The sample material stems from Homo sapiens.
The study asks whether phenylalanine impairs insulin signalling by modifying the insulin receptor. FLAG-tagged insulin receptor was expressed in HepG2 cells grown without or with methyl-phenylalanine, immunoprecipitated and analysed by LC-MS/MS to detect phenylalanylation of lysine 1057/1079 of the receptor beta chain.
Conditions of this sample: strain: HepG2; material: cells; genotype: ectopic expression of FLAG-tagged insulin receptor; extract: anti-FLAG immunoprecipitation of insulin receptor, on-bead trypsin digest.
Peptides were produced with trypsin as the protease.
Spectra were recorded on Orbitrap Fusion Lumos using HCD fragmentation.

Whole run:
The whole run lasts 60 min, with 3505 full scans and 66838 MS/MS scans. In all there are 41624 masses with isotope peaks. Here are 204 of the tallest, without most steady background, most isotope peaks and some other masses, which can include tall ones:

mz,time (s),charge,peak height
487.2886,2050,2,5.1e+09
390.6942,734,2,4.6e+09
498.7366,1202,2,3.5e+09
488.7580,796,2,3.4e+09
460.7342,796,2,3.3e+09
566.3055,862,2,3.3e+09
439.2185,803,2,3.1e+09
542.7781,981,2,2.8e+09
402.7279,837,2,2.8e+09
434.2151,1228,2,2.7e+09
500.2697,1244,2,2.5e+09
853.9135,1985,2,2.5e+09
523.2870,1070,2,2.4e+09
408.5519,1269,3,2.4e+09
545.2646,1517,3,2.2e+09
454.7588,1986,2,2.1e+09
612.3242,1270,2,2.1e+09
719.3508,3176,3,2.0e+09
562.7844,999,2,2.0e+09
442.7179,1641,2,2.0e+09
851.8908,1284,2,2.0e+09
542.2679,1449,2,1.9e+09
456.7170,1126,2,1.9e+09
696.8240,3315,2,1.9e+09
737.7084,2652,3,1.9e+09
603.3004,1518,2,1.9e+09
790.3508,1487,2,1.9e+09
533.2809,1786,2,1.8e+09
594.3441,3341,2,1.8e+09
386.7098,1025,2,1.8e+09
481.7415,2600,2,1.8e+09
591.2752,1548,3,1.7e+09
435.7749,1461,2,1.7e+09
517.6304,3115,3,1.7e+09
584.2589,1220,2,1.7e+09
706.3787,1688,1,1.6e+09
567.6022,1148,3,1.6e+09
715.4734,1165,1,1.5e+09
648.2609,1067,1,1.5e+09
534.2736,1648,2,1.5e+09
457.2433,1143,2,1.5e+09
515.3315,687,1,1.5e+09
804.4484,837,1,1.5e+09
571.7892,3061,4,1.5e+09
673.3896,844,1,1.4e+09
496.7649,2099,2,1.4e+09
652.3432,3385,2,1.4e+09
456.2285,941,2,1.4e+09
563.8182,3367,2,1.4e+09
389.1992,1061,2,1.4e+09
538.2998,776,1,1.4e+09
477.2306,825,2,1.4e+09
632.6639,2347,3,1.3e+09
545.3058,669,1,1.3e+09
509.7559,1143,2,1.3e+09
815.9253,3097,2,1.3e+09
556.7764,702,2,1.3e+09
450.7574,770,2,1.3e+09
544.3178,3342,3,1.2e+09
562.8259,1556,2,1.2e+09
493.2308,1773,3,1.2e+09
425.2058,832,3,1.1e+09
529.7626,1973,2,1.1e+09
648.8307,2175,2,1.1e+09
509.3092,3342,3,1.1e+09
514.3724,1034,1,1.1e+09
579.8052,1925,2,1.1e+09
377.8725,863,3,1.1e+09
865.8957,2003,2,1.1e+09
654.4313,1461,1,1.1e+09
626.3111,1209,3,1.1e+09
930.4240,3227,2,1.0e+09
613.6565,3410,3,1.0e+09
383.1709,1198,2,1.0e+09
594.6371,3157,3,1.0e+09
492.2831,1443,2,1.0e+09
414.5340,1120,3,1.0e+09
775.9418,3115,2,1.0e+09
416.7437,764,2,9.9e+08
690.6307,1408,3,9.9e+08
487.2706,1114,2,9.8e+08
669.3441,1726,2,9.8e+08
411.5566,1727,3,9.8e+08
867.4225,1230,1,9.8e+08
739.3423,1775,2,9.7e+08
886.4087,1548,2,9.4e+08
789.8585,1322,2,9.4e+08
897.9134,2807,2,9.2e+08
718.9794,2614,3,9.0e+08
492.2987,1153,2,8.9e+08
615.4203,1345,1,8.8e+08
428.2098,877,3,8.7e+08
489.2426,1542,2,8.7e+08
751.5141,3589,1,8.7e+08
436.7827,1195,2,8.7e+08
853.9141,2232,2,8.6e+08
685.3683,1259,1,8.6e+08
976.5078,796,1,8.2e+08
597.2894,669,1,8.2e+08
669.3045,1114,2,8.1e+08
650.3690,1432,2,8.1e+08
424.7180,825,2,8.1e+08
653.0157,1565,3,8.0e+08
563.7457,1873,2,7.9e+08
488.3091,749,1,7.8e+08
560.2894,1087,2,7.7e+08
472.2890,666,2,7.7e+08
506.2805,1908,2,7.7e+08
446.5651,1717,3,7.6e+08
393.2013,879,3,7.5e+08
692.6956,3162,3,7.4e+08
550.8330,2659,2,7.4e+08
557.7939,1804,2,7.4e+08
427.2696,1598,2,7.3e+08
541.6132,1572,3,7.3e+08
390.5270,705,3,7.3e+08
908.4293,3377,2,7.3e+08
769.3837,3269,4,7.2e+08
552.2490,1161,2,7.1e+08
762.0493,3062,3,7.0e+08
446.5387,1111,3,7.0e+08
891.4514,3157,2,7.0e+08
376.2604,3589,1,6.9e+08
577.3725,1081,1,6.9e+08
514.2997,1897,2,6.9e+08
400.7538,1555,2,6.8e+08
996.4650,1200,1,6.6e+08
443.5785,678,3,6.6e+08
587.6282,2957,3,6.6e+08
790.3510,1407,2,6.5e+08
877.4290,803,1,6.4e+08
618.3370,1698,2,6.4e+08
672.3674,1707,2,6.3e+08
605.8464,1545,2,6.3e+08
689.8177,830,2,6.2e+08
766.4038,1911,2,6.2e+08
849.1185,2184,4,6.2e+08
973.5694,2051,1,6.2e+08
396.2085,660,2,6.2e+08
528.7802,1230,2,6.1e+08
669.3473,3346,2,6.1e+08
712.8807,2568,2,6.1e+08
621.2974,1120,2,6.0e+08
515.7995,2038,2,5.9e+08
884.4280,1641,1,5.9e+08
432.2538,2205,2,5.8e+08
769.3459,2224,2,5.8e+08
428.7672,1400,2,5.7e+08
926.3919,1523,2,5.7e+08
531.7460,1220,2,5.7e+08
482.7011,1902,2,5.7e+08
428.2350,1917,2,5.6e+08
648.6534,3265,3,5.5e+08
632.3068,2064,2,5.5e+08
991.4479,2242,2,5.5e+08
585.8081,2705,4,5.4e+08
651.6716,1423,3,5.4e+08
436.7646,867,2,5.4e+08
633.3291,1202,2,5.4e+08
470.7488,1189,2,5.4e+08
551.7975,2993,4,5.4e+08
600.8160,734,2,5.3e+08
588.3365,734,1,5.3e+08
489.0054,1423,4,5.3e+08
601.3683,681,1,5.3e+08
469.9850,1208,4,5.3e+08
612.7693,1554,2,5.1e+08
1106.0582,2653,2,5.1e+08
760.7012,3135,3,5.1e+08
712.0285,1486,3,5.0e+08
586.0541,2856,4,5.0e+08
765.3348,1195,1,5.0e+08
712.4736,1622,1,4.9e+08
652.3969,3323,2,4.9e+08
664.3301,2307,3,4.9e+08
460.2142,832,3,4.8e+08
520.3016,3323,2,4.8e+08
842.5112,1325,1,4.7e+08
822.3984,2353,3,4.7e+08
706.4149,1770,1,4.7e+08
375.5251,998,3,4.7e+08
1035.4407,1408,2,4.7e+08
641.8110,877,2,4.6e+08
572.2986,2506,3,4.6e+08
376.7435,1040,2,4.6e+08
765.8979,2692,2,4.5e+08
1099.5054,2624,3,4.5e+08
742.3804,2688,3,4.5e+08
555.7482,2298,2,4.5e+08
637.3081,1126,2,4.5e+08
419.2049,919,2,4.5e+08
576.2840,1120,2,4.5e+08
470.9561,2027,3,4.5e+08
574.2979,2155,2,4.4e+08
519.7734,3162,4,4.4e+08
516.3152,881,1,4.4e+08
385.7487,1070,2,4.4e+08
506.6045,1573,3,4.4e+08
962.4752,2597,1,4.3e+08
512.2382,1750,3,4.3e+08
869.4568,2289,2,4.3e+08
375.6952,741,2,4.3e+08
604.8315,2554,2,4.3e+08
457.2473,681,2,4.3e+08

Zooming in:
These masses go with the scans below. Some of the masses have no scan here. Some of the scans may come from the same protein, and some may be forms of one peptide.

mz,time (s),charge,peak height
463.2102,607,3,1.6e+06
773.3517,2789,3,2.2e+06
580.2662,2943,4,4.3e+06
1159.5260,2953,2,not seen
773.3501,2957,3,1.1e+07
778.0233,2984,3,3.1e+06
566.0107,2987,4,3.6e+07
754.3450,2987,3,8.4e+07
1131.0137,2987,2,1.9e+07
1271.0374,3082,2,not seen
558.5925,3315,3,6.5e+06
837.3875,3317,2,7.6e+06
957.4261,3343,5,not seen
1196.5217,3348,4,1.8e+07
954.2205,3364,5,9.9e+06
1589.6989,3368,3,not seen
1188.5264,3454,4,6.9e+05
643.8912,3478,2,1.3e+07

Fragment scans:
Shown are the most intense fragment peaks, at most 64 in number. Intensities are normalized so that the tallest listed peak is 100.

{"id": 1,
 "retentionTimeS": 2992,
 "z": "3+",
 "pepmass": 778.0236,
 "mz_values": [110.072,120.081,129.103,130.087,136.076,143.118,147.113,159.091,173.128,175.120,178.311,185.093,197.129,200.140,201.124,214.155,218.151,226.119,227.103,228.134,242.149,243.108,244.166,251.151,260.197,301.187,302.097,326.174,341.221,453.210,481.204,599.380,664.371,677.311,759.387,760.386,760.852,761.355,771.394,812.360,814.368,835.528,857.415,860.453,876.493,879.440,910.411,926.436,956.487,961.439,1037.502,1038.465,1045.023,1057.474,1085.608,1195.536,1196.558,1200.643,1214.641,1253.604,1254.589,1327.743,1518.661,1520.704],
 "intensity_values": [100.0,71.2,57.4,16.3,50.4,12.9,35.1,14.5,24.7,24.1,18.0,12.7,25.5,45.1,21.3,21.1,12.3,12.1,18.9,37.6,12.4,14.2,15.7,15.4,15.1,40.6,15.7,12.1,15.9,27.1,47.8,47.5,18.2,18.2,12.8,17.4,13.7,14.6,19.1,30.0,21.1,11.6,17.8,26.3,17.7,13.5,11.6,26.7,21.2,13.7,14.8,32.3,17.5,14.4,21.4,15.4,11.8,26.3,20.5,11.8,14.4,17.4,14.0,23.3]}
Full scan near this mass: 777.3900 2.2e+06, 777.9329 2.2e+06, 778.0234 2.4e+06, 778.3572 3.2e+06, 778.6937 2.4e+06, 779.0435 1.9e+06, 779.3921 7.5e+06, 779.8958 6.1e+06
Peptide matches: {"DDLHPSFPEVSFFHSEENKA": "fairly high, 90%"}
Protein: Insulin receptor (INSR, P06213)
Matched peaks:
| m/z | ion |
|---|---|
| 110.072 | H immonium |
| 120.081 | F immonium |
| 481.204 | b4 |
| 200.140 | y2-H2O |
| 1038.465 | b9 |
| 812.360 | b7 |
| 453.210 | a4 |
| 926.436 | y16++ |
| 1520.704 | y13 |
| 201.124 | y2-NH3 |
| 814.368 | y7 |
| 677.311 | y6 |
| 1195.536 | y10 |
| 761.355 | y13++ 13C |
| 961.439 | y8 |
| 760.852 | y13++ |
| 218.151 | y2 |
| 326.174 | int. PEV |

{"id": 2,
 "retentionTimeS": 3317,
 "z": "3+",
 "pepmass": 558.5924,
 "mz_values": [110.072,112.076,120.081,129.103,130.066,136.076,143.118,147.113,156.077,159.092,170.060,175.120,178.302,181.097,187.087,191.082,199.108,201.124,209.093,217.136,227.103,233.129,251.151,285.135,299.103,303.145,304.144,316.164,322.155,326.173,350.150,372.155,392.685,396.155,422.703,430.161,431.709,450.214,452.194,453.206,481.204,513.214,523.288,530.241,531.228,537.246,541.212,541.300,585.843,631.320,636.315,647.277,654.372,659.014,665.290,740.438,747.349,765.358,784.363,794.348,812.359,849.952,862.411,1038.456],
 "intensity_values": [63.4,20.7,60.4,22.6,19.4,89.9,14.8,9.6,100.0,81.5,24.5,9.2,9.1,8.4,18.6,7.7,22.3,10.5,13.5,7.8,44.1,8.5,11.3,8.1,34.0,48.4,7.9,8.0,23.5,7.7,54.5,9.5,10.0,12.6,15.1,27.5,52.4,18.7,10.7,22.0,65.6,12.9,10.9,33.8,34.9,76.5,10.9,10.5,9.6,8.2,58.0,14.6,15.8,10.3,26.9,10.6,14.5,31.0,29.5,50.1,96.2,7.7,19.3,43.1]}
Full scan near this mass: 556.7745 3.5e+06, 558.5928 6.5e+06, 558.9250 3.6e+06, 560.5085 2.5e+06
Relative to scan 1, this peptide measures about 658.29 Da lighter. Recurring here: scan 1's b4, b7 and b9. Shifted by that mass, divided by the ion's charge: scan 1's y7 to 156.077 (y1 here), y8 to 303.145 (y2 here), y10 to 537.246 (y4 here), y13 to 862.411 (y7 here), y13++ to 431.709 (y7++ here).
Peptide matches: {"DDLHPSFPEVSFFH": "high, 99%"}
Protein: Insulin receptor (INSR, P06213)
Matched peaks:
| m/z | ion |
|---|---|
| 156.077 | y1 |
| 812.359 | b7 |
| 537.246 | y4 |
| 481.204 | b4 |
| 110.072 | H immonium |
| 120.081 | F immonium |
| 636.315 | y5 |
| 431.709 | y7++ |
| 794.348 | b7-H2O |
| 303.145 | y2 |
| 227.103 | int. PE |
| 1038.456 | b9 |
| 765.358 | y6 |
| 784.363 | a7 |
| 665.290 | b6 |
| 199.108 | int. PE-CO |
| 862.411 | y7 |
| 450.214 | y3 |
| 422.703 | y7-H2O++ |
| 647.277 | b6-H2O |
| 747.349 | y6-H2O |
| 209.093 | int. PE-H2O |
| 251.151 | int. LH |
| 285.135 | y2-H2O |
| 326.173 | int. PEV |

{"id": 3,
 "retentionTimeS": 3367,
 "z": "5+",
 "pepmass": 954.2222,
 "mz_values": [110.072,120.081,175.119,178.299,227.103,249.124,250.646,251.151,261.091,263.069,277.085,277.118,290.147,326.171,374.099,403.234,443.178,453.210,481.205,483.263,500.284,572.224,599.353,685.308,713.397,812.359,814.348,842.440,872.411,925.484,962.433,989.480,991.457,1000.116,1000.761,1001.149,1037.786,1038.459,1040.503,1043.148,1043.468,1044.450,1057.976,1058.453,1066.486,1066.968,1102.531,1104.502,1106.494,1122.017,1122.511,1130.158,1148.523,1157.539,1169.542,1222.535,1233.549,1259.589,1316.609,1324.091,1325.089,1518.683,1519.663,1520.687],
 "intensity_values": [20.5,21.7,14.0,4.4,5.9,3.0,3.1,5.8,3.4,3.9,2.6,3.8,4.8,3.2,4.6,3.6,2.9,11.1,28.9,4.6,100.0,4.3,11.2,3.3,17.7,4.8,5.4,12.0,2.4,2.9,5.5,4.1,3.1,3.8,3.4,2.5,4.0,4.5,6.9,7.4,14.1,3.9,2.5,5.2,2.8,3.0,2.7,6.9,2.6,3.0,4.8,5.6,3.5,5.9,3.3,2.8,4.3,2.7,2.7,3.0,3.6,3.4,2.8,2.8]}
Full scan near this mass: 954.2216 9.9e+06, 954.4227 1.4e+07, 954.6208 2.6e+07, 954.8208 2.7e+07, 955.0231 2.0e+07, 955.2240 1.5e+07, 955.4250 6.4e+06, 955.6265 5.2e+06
Relative to scan 1, this peptide measures about 2435.03 Da heavier. Shared peaks include scan 1's b4, b7 and b9.
Peptide matches: {"DDLHPSFPEVSFFHSEENKAPESEELEMEFEDM[+15.9949]ENVPLDR": "high, 99%"}
Protein: Insulin receptor (INSR, P06213)
Matched peaks:
| m/z | ion |
|---|---|
| 500.284 | y4 |
| 481.205 | b4 |
| 120.081 | F immonium |
| 110.072 | H immonium |
| 713.397 | y6 |
| 175.119 | y1 |
| 842.440 | y7 |
| 599.353 | y5 |
| 453.210 | a4 |
| 1043.148 | b27+++ |
| 1040.503 | y9-CH4SO |
| 1104.502 | y9 |
| 1157.539 | b20++ |
| 227.103 | int. PE |
| 251.151 | int. LH |
| 962.433 | b25+++ |
| 812.359 | b7 |
| 1122.511 | b19++ 13C |
| 290.147 | y2 |
| 483.263 | y4-NH3 |
| 1038.459 | b9 |
| 572.224 | int. PESEE |
| 1233.549 | y10 |
| 989.480 | y8 |
| 263.069 | int. DM[+15.9949] |
| 1000.116 | b26+++ |
| 277.118 | int. EF |
| 403.234 | y3 |
| 1148.523 | b20-H2O++ |
| 261.091 | int. EM |
| 1518.683 | b13 |
| 1169.542 | y10-CH4SO |
| 685.308 | int. PESEEL |
| 326.171 | int. PEV |
| 250.646 | y4++ |
| 249.124 | int. EF-CO |
| 1122.017 | b19++ |
| 925.484 | y8-CH4SO |
| 443.178 | int. PESE |
| 1316.609 | y11-CH4SO |
| 277.085 | int. M[+15.9949]E |
| 1057.976 | b18++ |

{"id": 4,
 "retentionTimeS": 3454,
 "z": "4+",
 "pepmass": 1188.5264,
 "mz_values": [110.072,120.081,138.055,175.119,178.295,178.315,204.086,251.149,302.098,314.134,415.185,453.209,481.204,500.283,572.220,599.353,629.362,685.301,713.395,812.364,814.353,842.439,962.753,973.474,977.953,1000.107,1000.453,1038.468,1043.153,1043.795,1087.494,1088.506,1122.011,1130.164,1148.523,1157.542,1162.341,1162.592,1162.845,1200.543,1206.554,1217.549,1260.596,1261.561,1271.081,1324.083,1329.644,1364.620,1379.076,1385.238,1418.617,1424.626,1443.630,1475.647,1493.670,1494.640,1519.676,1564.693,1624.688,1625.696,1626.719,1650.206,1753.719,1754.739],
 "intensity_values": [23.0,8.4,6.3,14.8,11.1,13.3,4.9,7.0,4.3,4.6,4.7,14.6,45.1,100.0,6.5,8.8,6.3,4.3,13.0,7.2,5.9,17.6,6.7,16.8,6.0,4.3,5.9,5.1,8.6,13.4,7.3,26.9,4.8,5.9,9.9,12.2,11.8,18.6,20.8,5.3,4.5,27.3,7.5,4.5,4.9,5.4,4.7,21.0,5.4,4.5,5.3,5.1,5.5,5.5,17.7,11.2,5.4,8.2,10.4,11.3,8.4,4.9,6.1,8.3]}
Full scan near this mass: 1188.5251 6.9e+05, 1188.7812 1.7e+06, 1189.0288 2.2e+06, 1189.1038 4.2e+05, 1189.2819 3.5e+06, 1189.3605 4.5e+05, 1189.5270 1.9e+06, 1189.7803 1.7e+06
Compared with scan 3, this peptide measures about 16.00 Da lighter. Shared peaks include that scan's b19++, b20++, b26+++, y1, y4, y5, y6 and y7. Moved by the same mass: that scan's y8 to 973.474, y9 to 1088.506, y10 to 1217.549.
Peptide matches: {"DDLHPSFPEVSFFHSEENKAPESEELEMEFEDMENVPLDR": "fairly high, 90%"}
Protein: Insulin receptor (INSR, P06213)
Matched peaks:
| m/z | ion |
|---|---|
| 500.283 | y4 |
| 481.204 | b4 |
| 1217.549 | y10 |
| 1088.506 | y9 |
| 110.072 | H immonium |
| 1364.620 | y11 |
| 1493.670 | y12 |
| 842.439 | y7 |
| 973.474 | y8 |
| 175.119 | y1 |
| 453.209 | a4 |
| 713.395 | y6 |
| 1157.542 | b20++ |
| 1625.696 | y13 13C |
| 1624.688 | y13 |
| 1148.523 | b20-H2O++ |
| 599.353 | y5 |
| 120.081 | F immonium |
| 812.364 | b7 |
| 251.149 | int. LH |
| 572.220 | int. PESEE |
| 1753.719 | y14 |
| 1475.647 | y12-H2O |
| 1038.468 | b9 |
| 1122.011 | b19++ |
| 314.134 | int. PES |
| 1261.561 | b22-H2O++ |
| 1206.554 | b11-H2O |
| 1000.107 | b26+++ |
| 685.301 | int. PESEEL |

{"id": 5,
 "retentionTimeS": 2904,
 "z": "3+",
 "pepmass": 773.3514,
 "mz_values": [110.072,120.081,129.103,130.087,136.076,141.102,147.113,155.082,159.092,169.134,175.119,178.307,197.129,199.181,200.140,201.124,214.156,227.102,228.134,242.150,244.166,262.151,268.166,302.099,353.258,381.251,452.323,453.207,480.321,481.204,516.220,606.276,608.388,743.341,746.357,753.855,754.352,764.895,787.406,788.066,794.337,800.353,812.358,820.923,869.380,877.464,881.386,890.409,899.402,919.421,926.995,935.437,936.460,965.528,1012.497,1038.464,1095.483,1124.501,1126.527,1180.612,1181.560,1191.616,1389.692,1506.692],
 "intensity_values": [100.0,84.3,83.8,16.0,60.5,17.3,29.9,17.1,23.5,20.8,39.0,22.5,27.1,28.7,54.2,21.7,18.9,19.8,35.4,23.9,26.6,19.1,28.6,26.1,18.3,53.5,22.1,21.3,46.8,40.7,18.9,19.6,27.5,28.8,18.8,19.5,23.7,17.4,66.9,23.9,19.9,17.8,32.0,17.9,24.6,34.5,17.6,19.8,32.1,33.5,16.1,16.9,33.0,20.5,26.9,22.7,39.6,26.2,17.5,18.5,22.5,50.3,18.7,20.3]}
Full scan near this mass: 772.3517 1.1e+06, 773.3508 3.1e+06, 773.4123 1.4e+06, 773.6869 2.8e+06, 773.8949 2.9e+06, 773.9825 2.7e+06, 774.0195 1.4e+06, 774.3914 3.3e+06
Peptide matches: {"DDLHPSFPE[+57.0215]VSFFHSEENK": "low, 40%"}
Protein: Insulin receptor (INSR, P06213), if the peptide is right
Matched peaks:
| m/z | ion |
|---|---|
| 110.072 | H immonium |
| 120.081 | F immonium |
| 129.103 | y1-H2O |
| 481.204 | b4 |
| 1095.483 | b9 |
| 919.421 | y15++ |
| 812.358 | b7 |
| 147.113 | y1 |
| 743.341 | y6 |
| 1124.501 | y9 |
| 754.352 | y12++ 13C |
| 1506.692 | y12 |
| 794.337 | b7-H2O |
| 890.409 | y7 |
| 606.276 | y5 |
| 753.855 | y12++ |
| 130.087 | y1-NH3 |

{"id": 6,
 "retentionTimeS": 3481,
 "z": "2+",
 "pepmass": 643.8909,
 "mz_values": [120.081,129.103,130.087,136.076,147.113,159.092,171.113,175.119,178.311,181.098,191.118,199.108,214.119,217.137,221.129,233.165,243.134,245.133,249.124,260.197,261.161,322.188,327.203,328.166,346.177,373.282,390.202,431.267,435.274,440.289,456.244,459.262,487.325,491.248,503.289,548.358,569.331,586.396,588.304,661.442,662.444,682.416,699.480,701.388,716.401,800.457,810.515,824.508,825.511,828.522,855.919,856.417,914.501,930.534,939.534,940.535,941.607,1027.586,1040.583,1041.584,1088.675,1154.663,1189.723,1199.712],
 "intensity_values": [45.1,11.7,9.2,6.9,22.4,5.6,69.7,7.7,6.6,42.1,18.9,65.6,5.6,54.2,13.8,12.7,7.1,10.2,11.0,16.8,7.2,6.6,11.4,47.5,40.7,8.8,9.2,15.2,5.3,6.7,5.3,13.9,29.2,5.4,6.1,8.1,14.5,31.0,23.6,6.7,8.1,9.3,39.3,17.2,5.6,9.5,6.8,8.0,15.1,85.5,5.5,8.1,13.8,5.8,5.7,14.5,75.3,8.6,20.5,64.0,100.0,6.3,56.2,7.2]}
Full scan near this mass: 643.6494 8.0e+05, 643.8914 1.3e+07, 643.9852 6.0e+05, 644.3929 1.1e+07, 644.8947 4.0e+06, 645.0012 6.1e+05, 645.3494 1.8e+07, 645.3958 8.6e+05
Peptide matches: {"PTFLEIVNLLK": "high, 99%"}
Protein: Insulin receptor (INSR, P06213)
Matched peaks:
| m/z | ion |
|---|---|
| 1088.675 | y9 |
| 828.522 | y7 |
| 941.607 | y8 |
| 171.113 | a2 |
| 199.108 | b2 |
| 1189.723 | y10 |
| 328.166 | b3-H2O |
| 120.081 | F immonium |
| 181.098 | b2-H2O |
| 346.177 | b3 |
| 699.480 | y6 |
| 586.396 | y5 |
| 487.325 | y4 |
| 588.304 | b5 |
| 147.113 | y1 |
| 701.388 | b6 |
| 260.197 | y2 |
| 431.267 | a4 |
| 459.262 | b4 |
| 914.501 | b8 |
| 221.129 | int. TF-CO |
| 233.165 | int. FL-CO |
| 129.103 | y1-H2O |
| 327.203 | int. IVN |
| 249.124 | int. TF |
| 800.457 | b7 |
| 390.202 | int. FLE |
| 130.087 | y1-NH3 |
| 373.282 | y3 |
| 1027.586 | b9 |
| 261.161 | int. FL |
| 243.134 | int. LE |
| 810.515 | y7-H2O |
| 440.289 | int. IVNL |
| 503.289 | int. FLEI |
| 214.119 | int. VN |
| 491.248 | int. TFLE |
| 456.244 | int. EIVN |

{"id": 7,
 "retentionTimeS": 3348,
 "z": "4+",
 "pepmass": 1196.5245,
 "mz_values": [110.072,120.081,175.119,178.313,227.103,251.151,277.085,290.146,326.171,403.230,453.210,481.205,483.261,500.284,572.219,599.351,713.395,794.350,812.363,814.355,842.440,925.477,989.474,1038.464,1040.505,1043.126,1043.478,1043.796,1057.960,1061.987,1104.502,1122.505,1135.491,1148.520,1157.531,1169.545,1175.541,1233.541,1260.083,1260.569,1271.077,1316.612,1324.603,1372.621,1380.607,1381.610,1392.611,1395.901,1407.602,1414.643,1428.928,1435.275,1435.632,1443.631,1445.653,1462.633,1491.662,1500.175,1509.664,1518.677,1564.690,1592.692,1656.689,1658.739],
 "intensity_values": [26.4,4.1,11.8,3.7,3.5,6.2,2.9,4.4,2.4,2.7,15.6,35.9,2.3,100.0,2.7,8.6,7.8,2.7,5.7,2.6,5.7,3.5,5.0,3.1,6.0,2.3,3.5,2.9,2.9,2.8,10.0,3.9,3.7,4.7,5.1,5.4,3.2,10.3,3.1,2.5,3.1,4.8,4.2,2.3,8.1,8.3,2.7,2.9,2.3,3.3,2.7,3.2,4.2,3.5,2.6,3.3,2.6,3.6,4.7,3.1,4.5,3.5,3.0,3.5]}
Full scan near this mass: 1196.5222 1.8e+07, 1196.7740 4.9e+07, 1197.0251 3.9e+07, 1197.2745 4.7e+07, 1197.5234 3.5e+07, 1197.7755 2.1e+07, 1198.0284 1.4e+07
Compared with scan 3, the neutral mass is about 15.99 Da heavier. Shared peaks include scan 3's y3, y4, y5, y6, y7, y8, y9 and y10.
Peptide matches: {"DDLHPSFPEVSFFHSEENKAPESEELEM[+15.9949]EFEDM[+15.9949]ENVPLDR": "high, 99%"}
Protein: Insulin receptor (INSR, P06213)
Matched peaks:
| m/z | ion |
|---|---|
| 500.284 | y4 |
| 481.205 | b4 |
| 110.072 | H immonium |
| 453.210 | a4 |
| 175.119 | y1 |
| 1233.541 | y10 |
| 1104.502 | y9 |
| 599.351 | y5 |
| 1381.610 | y11 13C |
| 1380.607 | y11 |
| 713.395 | y6 |
| 251.151 | int. LH |
| 1040.505 | y9-CH4SO |
| 842.440 | y7 |
| 812.363 | b7 |
| 1169.545 | y10-CH4SO |
| 1157.531 | b20++ |
| 989.474 | y8 |
| 1316.612 | y11-CH4SO |
| 1509.664 | y12 |
| 1148.520 | b20-H2O++ |
| 290.146 | y2 |
| 120.081 | F immonium |
| 227.103 | int. PE |
| 925.477 | y8-CH4SO |
| 1592.692 | y13-CH4SO |
| 1038.464 | b9 |
| 1518.677 | b13 |
| 1656.689 | y13 |
| 1057.960 | b18++ |
| 277.085 | int. EM[+15.9949] |
| 794.350 | b7-H2O |
| 403.230 | y3 |
| 572.219 | int. PESEE |
| 1445.653 | y12-CH4SO |
| 326.171 | int. PEV |
| 483.261 | y4-NH3 |
| 1043.126 | b27+++ |

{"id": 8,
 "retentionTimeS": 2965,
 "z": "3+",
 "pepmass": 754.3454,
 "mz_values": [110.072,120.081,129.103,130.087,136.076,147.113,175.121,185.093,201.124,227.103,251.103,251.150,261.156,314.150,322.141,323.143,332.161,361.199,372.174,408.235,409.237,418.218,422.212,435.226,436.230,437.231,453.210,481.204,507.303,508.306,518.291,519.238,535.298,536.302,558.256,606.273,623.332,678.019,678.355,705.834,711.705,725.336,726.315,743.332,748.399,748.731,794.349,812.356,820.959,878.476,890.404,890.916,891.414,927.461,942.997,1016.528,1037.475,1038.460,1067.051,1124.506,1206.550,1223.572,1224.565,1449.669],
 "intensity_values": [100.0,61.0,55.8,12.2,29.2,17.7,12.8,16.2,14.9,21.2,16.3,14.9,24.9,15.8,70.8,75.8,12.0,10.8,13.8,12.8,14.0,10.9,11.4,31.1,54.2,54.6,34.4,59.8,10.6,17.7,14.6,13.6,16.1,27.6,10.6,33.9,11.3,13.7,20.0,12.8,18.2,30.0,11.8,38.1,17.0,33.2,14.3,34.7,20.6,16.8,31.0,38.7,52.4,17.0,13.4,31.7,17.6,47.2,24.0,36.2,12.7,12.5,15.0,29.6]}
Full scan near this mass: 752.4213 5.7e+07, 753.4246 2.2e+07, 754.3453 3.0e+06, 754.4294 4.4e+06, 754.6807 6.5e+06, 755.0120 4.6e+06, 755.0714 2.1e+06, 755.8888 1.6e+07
Compared with scan 1, the neutral mass is about 71.03 Da lighter. Shared peaks include that scan's b4, b7 and b9. Moved by the same mass: scan 1's y2 to 147.113 (y1 here), y6 to 606.273 (y5 here), y7 to 743.332 (y6 here), y8 to 890.404 (y7 here), y10 to 1124.506 (y9 here).
Peptide matches: {"DDLHPSFPEVSFFHSEENK": "high, 99%"}
Protein: Insulin receptor (INSR, P06213)
Matched peaks:
| m/z | ion |
|---|---|
| 110.072 | H immonium |
| 120.081 | F immonium |
| 481.204 | b4 |
| 129.103 | y1-H2O |
| 891.414 | b8-H2O |
| 1038.460 | b9 |
| 890.916 | y15++ |
| 743.332 | y6 |
| 1124.506 | y9 |
| 812.356 | b7 |
| 453.210 | a4 |
| 606.273 | y5 |
| 890.404 | y7 |
| 725.336 | y12++ |
| 1449.669 | y12 |
| 261.156 | y2 |
| 227.103 | int. PE |
| 147.113 | y1 |
| 1037.475 | y8 |
| 185.093 | int. PS |
| 314.150 | int. PSF-H2O |
| 1224.565 | b11 |
| 251.150 | int. LH |
| 794.349 | b7-H2O |
| 372.174 | y6++ |
| 519.238 | y4 |
| 1206.550 | b11-H2O |
| 1223.572 | y10 |
| 130.087 | y1-NH3 |
| 332.161 | int. PSF |
| 726.315 | y6-NH3 |
| 558.256 | int. PSFPE |

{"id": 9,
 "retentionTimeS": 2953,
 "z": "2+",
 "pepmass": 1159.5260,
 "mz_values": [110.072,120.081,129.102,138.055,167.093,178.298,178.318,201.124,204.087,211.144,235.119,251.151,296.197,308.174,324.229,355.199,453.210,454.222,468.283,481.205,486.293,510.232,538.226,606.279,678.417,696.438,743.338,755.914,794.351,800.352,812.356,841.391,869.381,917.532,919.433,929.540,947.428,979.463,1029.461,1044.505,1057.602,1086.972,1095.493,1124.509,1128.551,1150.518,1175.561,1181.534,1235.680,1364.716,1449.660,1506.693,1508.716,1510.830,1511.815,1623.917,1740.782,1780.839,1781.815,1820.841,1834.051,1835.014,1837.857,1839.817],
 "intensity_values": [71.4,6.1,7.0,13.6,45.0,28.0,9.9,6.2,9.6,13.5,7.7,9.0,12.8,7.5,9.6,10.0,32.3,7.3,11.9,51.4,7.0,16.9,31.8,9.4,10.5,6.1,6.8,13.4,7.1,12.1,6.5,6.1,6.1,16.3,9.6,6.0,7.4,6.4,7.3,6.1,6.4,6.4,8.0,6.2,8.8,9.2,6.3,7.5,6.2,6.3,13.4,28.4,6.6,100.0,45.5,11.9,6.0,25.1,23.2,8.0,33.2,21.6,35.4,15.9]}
Compared with scan 8, this peptide measures about 57.02 Da heavier. Recurring here: scan 8's b4, b7 and y5. Moved by the same mass, divided by the ion's charge: scan 8's y6 to 800.352, y7 to 947.428, y9 to 1181.534, y12 to 1506.693, y15++ to 919.433.
Peptide matches: {"DDLHPSFPEVSFFH[+57.0215]SEENK": "medium, 65%", "DDLHPSFPE[+57.0215]VSFFHSEENK": "very low, 10%"}
The site of the modification is ambiguous.
Protein: Insulin receptor (INSR, P06213), if the peptide is right
Matched peaks for the first candidate:
| m/z | ion |
|---|---|
| 110.072 | H immonium |
| 481.205 | b4 |
| 1837.857 | y15 |
| 453.210 | a4 |
| 1506.693 | y12 |
| 1781.815 | b15-H2O |
| 800.352 | y6 |
| 919.433 | y15++ |
| 606.279 | y5 |
| 1150.518 | precursor-H2O++ |
| 1820.841 | y15-NH3 |
| 1181.534 | y9 |
| 947.428 | y7 |
| 1029.461 | b17++ |
| 794.351 | b7-H2O |
| 129.102 | y1-H2O |
| 812.356 | b7 |
| 979.463 | y16-NH3++ |
| 1044.505 | y17++ |
| 120.081 | F immonium |
| 1740.782 | y14 |

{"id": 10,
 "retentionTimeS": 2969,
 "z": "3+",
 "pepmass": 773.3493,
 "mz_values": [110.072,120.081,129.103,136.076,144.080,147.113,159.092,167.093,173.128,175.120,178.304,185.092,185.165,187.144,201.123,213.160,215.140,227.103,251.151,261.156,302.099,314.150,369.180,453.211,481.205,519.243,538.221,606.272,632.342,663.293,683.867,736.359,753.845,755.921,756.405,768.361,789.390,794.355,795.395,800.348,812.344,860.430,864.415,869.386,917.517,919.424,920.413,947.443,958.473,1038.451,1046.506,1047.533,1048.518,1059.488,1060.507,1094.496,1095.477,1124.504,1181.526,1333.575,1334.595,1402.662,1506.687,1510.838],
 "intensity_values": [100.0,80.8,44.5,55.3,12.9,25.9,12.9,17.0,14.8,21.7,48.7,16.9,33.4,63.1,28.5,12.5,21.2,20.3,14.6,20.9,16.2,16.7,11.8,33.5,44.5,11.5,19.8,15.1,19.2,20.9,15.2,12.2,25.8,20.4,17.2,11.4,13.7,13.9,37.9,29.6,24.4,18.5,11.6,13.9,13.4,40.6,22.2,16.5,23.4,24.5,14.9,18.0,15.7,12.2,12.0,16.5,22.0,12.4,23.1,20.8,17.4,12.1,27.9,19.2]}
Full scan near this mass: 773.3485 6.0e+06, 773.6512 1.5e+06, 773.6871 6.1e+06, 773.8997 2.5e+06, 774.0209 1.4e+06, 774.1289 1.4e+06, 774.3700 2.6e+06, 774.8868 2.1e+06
Against scan 8, the neutral mass is about 57.01 Da heavier. Recurring here: that scan's b4, b9, y1, y2, y4 and y5. Moved by the same mass, divided by the ion's charge: scan 8's y6 to 800.348, y8 to 1094.496, y9 to 1181.526, y12 to 1506.687, y12++ to 753.845.
Peptide matches: {"DDLHPSFPEVSFFH[+57.0215]SEENK": "medium, 70%"}
Protein: Insulin receptor (INSR, P06213), if the peptide is right
Matched peaks:
| m/z | ion |
|---|---|
| 110.072 | H immonium |
| 120.081 | F immonium |
| 129.103 | y1-H2O |
| 481.205 | b4 |
| 919.424 | y15++ |
| 453.211 | a4 |
| 800.348 | y6 |
| 1506.687 | y12 |
| 147.113 | y1 |
| 753.845 | y12++ |
| 1038.451 | b9 |
| 1181.526 | y9 |
| 261.156 | y2 |
| 1094.496 | y8 |
| 606.272 | y5 |
| 794.355 | b7-H2O |
| 519.243 | y4 |

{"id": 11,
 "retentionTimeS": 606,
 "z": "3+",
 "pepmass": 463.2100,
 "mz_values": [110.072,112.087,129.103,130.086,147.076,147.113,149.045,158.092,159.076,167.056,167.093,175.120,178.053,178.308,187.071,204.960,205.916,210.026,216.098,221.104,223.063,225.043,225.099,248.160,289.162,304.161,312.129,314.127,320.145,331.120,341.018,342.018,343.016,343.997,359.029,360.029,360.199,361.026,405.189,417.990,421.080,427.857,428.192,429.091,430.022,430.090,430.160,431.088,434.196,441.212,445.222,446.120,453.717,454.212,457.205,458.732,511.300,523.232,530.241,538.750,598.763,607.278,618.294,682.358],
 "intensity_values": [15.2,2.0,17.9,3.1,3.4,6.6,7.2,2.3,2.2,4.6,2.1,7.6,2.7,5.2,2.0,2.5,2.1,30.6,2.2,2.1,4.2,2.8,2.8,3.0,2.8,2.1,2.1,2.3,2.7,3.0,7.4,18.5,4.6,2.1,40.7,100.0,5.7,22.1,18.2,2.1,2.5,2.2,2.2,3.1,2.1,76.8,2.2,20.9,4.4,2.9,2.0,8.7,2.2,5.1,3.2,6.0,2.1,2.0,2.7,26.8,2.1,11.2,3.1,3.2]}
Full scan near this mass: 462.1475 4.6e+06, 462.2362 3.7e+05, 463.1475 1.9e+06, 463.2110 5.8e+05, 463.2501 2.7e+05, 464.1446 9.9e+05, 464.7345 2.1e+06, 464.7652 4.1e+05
Peptide matches: {"SSHC[+57.0215]QR[+14.0157]EEAGGR": "low, 50%", "SSHC[+57.0215]QREE[+14.0157]AGGR": "very low, 20%", "SSHC[+57.0215]QRE[+14.0157]EAGGR": "very low, 20%"}
The site of the modification is ambiguous.
Protein: Insulin receptor (INSR, P06213)
Matched peaks for the first candidate:
| m/z | ion |
|---|---|
| 538.750 | y9++ |
| 405.189 | y10+++ |
| 110.072 | H immonium |
| 607.278 | y10++ |
| 175.120 | y1 |
| 458.732 | y8++ |
| 360.199 | y4 |
| 434.196 | y11+++ |
| 147.076 | a2 |
| 457.205 | precursor-H2O+++ |
| 618.294 | y6 |
| 289.162 | y3 |
| 530.241 | y9-NH3++ |
| 158.092 | y1-NH3 |
| 312.129 | b3 |
| 598.763 | y10-NH3++ |
| 112.087 | R-NH3 immonium |

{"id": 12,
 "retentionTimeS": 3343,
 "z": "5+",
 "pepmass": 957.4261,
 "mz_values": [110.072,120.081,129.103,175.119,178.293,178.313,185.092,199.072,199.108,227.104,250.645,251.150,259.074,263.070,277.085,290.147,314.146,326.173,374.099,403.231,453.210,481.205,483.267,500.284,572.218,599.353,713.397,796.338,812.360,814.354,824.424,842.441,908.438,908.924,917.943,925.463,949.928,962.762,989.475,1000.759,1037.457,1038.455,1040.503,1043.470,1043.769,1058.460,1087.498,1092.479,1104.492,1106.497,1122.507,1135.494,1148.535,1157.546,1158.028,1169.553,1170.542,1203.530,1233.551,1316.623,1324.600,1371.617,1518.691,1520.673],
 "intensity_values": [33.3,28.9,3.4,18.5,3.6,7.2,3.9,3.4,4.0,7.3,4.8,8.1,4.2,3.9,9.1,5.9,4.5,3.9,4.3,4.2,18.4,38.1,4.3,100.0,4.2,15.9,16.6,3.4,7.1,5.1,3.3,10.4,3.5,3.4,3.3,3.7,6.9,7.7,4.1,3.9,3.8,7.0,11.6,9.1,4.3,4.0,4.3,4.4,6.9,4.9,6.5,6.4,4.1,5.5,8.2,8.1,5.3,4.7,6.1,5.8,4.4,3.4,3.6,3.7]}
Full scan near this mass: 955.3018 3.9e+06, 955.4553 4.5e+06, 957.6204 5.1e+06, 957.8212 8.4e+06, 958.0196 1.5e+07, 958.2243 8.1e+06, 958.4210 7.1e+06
Same neutral mass as scan 7, at another charge and at about the same time. Shared peaks include scan 7's y3, y4, y5, y6, y7, y8, y9 and y10.
Peptide matches: {"DDLHPSFPEVSFFHSEENKAPESEELEM[+15.9949]EFEDM[+15.9949]ENVPLDR": "fairly high, 90%"}
Protein: Insulin receptor (INSR, P06213)
Matched peaks:
| m/z | ion |
|---|---|
| 500.284 | y4 |
| 481.205 | b4 |
| 110.072 | H immonium |
| 120.081 | F immonium |
| 175.119 | y1 |
| 453.210 | a4 |
| 713.397 | y6 |
| 599.353 | y5 |
| 1040.503 | y9-CH4SO |
| 842.441 | y7 |
| 277.085 | int. EM[+15.9949] |
| 251.150 | int. LH |
| 1169.553 | y10-CH4SO |
| 227.104 | int. PE |
| 812.360 | b7 |
| 1038.455 | b9 |
| 1104.492 | y9 |
| 1233.551 | y10 |
| 290.147 | y2 |
| 1316.623 | y11-CH4SO |
| 250.645 | y4++ |
| 572.218 | int. PESEE |
| 259.074 | int. EM[+15.9949]-H2O |
| 403.231 | y3 |
| 989.475 | y8 |
| 199.108 | int. PE-CO |
| 185.092 | int. PS |
| 263.070 | int. DM[+15.9949] |
| 326.173 | int. PEV |
| 1518.691 | b13 |
| 1371.617 | b12 |
| 824.424 | y7-H2O |

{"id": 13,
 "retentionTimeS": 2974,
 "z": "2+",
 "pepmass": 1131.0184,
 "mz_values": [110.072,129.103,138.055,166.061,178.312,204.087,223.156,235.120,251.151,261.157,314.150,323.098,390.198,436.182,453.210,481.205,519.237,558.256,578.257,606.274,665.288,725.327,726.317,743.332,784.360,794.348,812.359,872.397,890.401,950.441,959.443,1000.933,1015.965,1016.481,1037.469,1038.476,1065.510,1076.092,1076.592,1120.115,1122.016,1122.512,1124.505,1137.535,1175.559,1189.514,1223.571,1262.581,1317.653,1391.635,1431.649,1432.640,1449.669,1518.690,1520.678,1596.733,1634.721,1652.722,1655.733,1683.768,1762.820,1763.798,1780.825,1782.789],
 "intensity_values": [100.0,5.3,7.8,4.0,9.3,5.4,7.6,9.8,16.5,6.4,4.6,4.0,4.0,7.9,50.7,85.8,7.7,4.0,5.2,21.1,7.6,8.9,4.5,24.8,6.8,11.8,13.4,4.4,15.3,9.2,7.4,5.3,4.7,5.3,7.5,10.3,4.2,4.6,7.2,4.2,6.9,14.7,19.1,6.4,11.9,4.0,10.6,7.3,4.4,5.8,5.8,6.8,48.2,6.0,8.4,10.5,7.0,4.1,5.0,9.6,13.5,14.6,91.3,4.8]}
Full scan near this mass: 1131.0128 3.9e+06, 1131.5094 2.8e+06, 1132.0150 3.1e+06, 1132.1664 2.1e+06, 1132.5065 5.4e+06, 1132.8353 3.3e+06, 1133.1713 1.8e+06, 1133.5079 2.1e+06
Same neutral mass as scan 8, in a different charge state and at about the same time. The peaks in common include scan 8's y4, y5, y6, y7, y8, y9, y10 and y12.
Peptide matches: {"DDLHPSFPEVSFFHSEENK": "high, 99%"}
Protein: Insulin receptor (INSR, P06213)
Matched peaks:
| m/z | ion |
|---|---|
| 110.072 | H immonium |
| 1780.825 | y15 |
| 481.205 | b4 |
| 453.210 | a4 |
| 1449.669 | y12 |
| 743.332 | y6 |
| 606.274 | y5 |
| 1124.505 | y9 |
| 251.151 | int. LH |
| 890.401 | y7 |
| 1122.512 | precursor-H2O++ 13C |
| 1763.798 | y15-NH3 |
| 1762.820 | y15-H2O |
| 812.359 | b7 |
| 794.348 | b7-H2O |
| 1223.571 | y10 |
| 1596.733 | y13 |
| 235.120 | int. HP |
| 1683.768 | y14 |
| 950.441 | y16-H2O++ |
| 519.237 | y4 |
| 665.288 | b6 |
| 223.156 | int. LH-CO |
| 1037.469 | y8 |
| 959.443 | y16++ |
| 1122.016 | precursor-H2O++ |
| 784.360 | a7 |
| 1432.640 | y12-NH3 |
| 261.157 | y2 |
| 1518.690 | b13 |
| 1431.649 | y12-H2O |
| 129.103 | y1-H2O |
| 1000.933 | b17++ |
| 578.257 | b5 |
| 872.397 | y7-H2O |
| 390.198 | y3 |
| 558.256 | int. PSFPE |

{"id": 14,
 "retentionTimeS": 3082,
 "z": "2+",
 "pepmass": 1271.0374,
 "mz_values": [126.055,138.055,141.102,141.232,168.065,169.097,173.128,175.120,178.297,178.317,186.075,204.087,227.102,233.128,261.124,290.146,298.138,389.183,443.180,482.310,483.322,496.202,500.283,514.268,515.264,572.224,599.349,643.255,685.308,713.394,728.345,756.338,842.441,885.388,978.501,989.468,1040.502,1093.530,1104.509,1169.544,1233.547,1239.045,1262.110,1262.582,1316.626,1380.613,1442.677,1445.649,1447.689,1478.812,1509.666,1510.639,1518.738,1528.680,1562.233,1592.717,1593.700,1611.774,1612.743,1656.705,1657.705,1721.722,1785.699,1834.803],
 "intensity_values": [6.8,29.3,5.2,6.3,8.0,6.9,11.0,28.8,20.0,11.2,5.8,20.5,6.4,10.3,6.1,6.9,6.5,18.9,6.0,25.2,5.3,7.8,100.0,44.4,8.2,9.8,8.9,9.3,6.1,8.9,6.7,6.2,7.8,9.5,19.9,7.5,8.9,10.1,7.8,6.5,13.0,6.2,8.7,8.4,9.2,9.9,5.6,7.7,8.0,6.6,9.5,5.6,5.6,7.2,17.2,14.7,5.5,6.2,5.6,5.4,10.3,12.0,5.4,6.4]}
Relative to scan 3, this peptide measures about 2226.01 Da lighter. Shared peaks include scan 3's y2, y4, y5, y6, y7, y8, y9 and y10.
Peptide matches: {"APESEELEM[+15.9949]EFEDM[+15.9949]ENVPLDR": "high, 99%"}
Protein: Insulin receptor (INSR, P06213)
Matched peaks:
| m/z | ion |
|---|---|
| 500.283 | y4 |
| 175.120 | y1 |
| 1233.547 | y10 |
| 1657.705 | y13 13C |
| 1380.613 | y11 |
| 572.224 | int. PESEE |
| 1509.666 | y12 |
| 885.388 | b8 |
| 643.255 | b6 |
| 1040.502 | y9-CH4SO |
| 713.394 | y6 |
| 599.349 | y5 |
| 496.202 | b5-H2O |
| 1104.509 | y9 |
| 842.441 | y7 |
| 1445.649 | y12-CH4SO |
| 989.468 | y8 |
| 169.097 | b2 |
| 290.146 | y2 |
| 728.345 | a7 |
| 1169.544 | y10-CH4SO |
| 298.138 | b3 |
| 756.338 | b7 |
| 1239.045 | precursor-CH4SO++ |
| 685.308 | int. PESEEL |
| 443.180 | int. PESE |
| 1656.705 | y13 |
| 1785.699 | y14 |
| 141.102 | a2 |

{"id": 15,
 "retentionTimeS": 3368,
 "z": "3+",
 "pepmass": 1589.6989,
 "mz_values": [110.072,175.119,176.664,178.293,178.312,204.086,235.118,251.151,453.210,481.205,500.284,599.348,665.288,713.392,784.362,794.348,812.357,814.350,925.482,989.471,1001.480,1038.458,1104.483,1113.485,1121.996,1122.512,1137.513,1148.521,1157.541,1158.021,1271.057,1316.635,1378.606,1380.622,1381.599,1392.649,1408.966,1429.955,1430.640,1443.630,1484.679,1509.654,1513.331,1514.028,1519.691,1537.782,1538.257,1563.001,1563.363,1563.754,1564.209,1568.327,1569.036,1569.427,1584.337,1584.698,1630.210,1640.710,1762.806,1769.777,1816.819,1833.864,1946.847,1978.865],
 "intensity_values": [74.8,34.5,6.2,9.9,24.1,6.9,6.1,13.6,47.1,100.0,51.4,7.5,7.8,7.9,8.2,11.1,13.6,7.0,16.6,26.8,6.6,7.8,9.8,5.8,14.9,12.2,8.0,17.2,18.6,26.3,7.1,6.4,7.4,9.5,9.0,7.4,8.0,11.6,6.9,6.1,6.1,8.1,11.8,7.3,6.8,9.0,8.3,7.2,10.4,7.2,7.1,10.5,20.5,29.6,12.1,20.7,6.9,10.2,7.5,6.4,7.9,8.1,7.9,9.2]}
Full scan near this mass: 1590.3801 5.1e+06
The same neutral mass as scan 3, at another charge and at about the same time. The peaks in common include that scan's b19++, b20++, y1, y4, y5, y6, y8 and y9.
Peptide matches: {"DDLHPSFPEVSFFHSEENKAPESEELEMEFEDM[+15.9949]ENVPLDR": "fairly high, 90%"}
Protein: Insulin receptor (INSR, P06213)
Matched peaks:
| m/z | ion |
|---|---|
| 481.205 | b4 |
| 110.072 | H immonium |
| 500.284 | y4 |
| 453.210 | a4 |
| 175.119 | y1 |
| 989.471 | y8 |
| 1157.541 | b20++ |
| 1148.521 | b20-H2O++ |
| 1121.996 | b19++ |
| 812.357 | b7 |
| 251.151 | int. LH |
| 794.348 | b7-H2O |
| 1640.710 | y13 |
| 1104.483 | y9 |
| 1380.622 | y11 |
| 784.362 | a7 |
| 1509.654 | y12 |
| 1137.513 | b10 |
| 713.392 | y6 |
| 665.288 | b6 |
| 1038.458 | b9 |
| 599.348 | y5 |
| 1378.606 | b24++ |
| 1564.209 | b27++ |
| 235.118 | int. HP |
| 1113.485 | b19-NH3++ |

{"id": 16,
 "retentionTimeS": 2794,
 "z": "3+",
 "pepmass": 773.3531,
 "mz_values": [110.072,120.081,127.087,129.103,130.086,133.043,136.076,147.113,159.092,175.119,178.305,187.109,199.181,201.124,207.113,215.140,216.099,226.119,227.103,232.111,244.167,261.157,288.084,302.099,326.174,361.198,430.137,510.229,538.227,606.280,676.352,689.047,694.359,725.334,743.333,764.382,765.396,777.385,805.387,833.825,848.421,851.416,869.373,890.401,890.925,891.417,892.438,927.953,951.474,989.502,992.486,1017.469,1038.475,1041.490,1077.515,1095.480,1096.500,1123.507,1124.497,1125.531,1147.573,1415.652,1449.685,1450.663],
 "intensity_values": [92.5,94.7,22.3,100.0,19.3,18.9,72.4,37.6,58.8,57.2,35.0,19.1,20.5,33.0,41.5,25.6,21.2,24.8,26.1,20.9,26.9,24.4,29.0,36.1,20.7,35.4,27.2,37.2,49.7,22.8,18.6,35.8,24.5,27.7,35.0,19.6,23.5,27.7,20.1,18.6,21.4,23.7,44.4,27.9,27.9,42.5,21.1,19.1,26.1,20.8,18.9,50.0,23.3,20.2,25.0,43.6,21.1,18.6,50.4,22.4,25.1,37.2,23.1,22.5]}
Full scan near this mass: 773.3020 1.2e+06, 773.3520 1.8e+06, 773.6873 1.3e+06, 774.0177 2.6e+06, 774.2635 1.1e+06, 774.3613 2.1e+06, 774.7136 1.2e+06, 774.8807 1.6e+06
Peptide matches: {"DD[+57.0215]LHPSFPEVSFFHSEENK": "very low, 35%", "D[+57.0215]DLHPSFPEVSFFHSEENK": "very low, 30%", "[+57.0215]-DDLHPSFPEVSFFHSEENK": "very low, 5%"}
The site of the modification is ambiguous.
Protein: Insulin receptor (INSR, P06213), if the peptide is right
Matched peaks for the first candidate:
| m/z | ion |
|---|---|
| 129.103 | y1-H2O |
| 120.081 | F immonium |
| 110.072 | H immonium |
| 1124.497 | y9 |
| 538.227 | b4 |
| 869.373 | b7 |
| 1095.480 | b9 |
| 891.417 | b15-H2O++ |
| 147.113 | y1 |
| 510.229 | y8-H2O++ |
| 743.333 | y6 |
| 288.084 | b2 |
| 890.925 | y15++ |
| 890.401 | y7 |
| 725.334 | y12++ |
| 261.157 | y2 |
| 1449.685 | y12 |
| 606.280 | y5 |
| 326.174 | int. PEV |
| 130.086 | y1-NH3 |

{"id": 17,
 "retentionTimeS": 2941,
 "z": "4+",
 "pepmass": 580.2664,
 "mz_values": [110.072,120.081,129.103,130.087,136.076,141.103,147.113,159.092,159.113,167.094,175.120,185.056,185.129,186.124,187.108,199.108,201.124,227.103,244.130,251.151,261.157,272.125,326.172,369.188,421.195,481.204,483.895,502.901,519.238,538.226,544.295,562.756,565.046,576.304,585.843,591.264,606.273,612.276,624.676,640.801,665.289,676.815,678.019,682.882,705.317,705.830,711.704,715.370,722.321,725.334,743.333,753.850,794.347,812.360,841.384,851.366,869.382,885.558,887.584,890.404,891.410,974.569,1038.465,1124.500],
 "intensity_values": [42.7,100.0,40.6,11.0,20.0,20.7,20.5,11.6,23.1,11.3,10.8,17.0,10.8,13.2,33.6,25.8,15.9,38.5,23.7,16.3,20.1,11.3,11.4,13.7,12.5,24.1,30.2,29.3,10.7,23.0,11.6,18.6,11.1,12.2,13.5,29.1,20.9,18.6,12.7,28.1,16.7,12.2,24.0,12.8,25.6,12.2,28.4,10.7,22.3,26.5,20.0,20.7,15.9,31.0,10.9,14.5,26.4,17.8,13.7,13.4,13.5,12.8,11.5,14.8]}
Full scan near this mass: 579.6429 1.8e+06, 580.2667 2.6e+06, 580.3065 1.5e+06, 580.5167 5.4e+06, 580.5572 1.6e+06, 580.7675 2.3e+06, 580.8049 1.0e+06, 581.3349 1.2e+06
Peptide matches: none found

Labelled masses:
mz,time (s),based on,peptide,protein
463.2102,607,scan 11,SSHC[+57.0215]QR[+14.0157]EEAGGR (site uncertain),INSR
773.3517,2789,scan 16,DD[+57.0215]LHPSFPEVSFFHSEENK (only a guess),"INSR, if the peptide is right"
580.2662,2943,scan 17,not assigned,-
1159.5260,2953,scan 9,DDLHPSFPEVSFFH[+57.0215]SEENK (uncertain),"INSR, if the peptide is right"
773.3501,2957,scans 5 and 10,DDLHPSFPEVSFFH[+57.0215]SEENK (uncertain),"INSR, if the peptide is right"
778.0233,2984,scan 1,DDLHPSFPEVSFFHSEENKA,INSR
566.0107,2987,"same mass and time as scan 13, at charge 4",DDLHPSFPEVSFFHSEENK,INSR
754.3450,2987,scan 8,DDLHPSFPEVSFFHSEENK,INSR
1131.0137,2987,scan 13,DDLHPSFPEVSFFHSEENK,INSR
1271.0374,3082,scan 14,APESEELEM[+15.9949]EFEDM[+15.9949]ENVPLDR,INSR
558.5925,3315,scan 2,DDLHPSFPEVSFFH,INSR
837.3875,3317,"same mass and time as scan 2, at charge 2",DDLHPSFPEVSFFH,INSR
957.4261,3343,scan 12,DDLHPSFPEVSFFHSEENKAPESEELEM[+15.9949]EFEDM[+15.9949]ENVPLDR,INSR
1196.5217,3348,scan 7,DDLHPSFPEVSFFHSEENKAPESEELEM[+15.9949]EFEDM[+15.9949]ENVPLDR,INSR
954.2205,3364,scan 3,DDLHPSFPEVSFFHSEENKAPESEELEMEFEDM[+15.9949]ENVPLDR,INSR
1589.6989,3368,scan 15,DDLHPSFPEVSFFHSEENKAPESEELEMEFEDM[+15.9949]ENVPLDR,INSR
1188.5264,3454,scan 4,DDLHPSFPEVSFFHSEENKAPESEELEMEFEDMENVPLDR,INSR
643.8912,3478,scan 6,PTFLEIVNLLK,INSR

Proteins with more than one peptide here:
- Scans 1, 2, 3, 4, 6, 7, 8, 11, 12, 13, 14 and 15: 7 peptides of Insulin receptor (INSR, P06213). These scans cover residues 1281-1343 of its 1382 residues. Scans 5, 9, 10 and 16 may belong here too.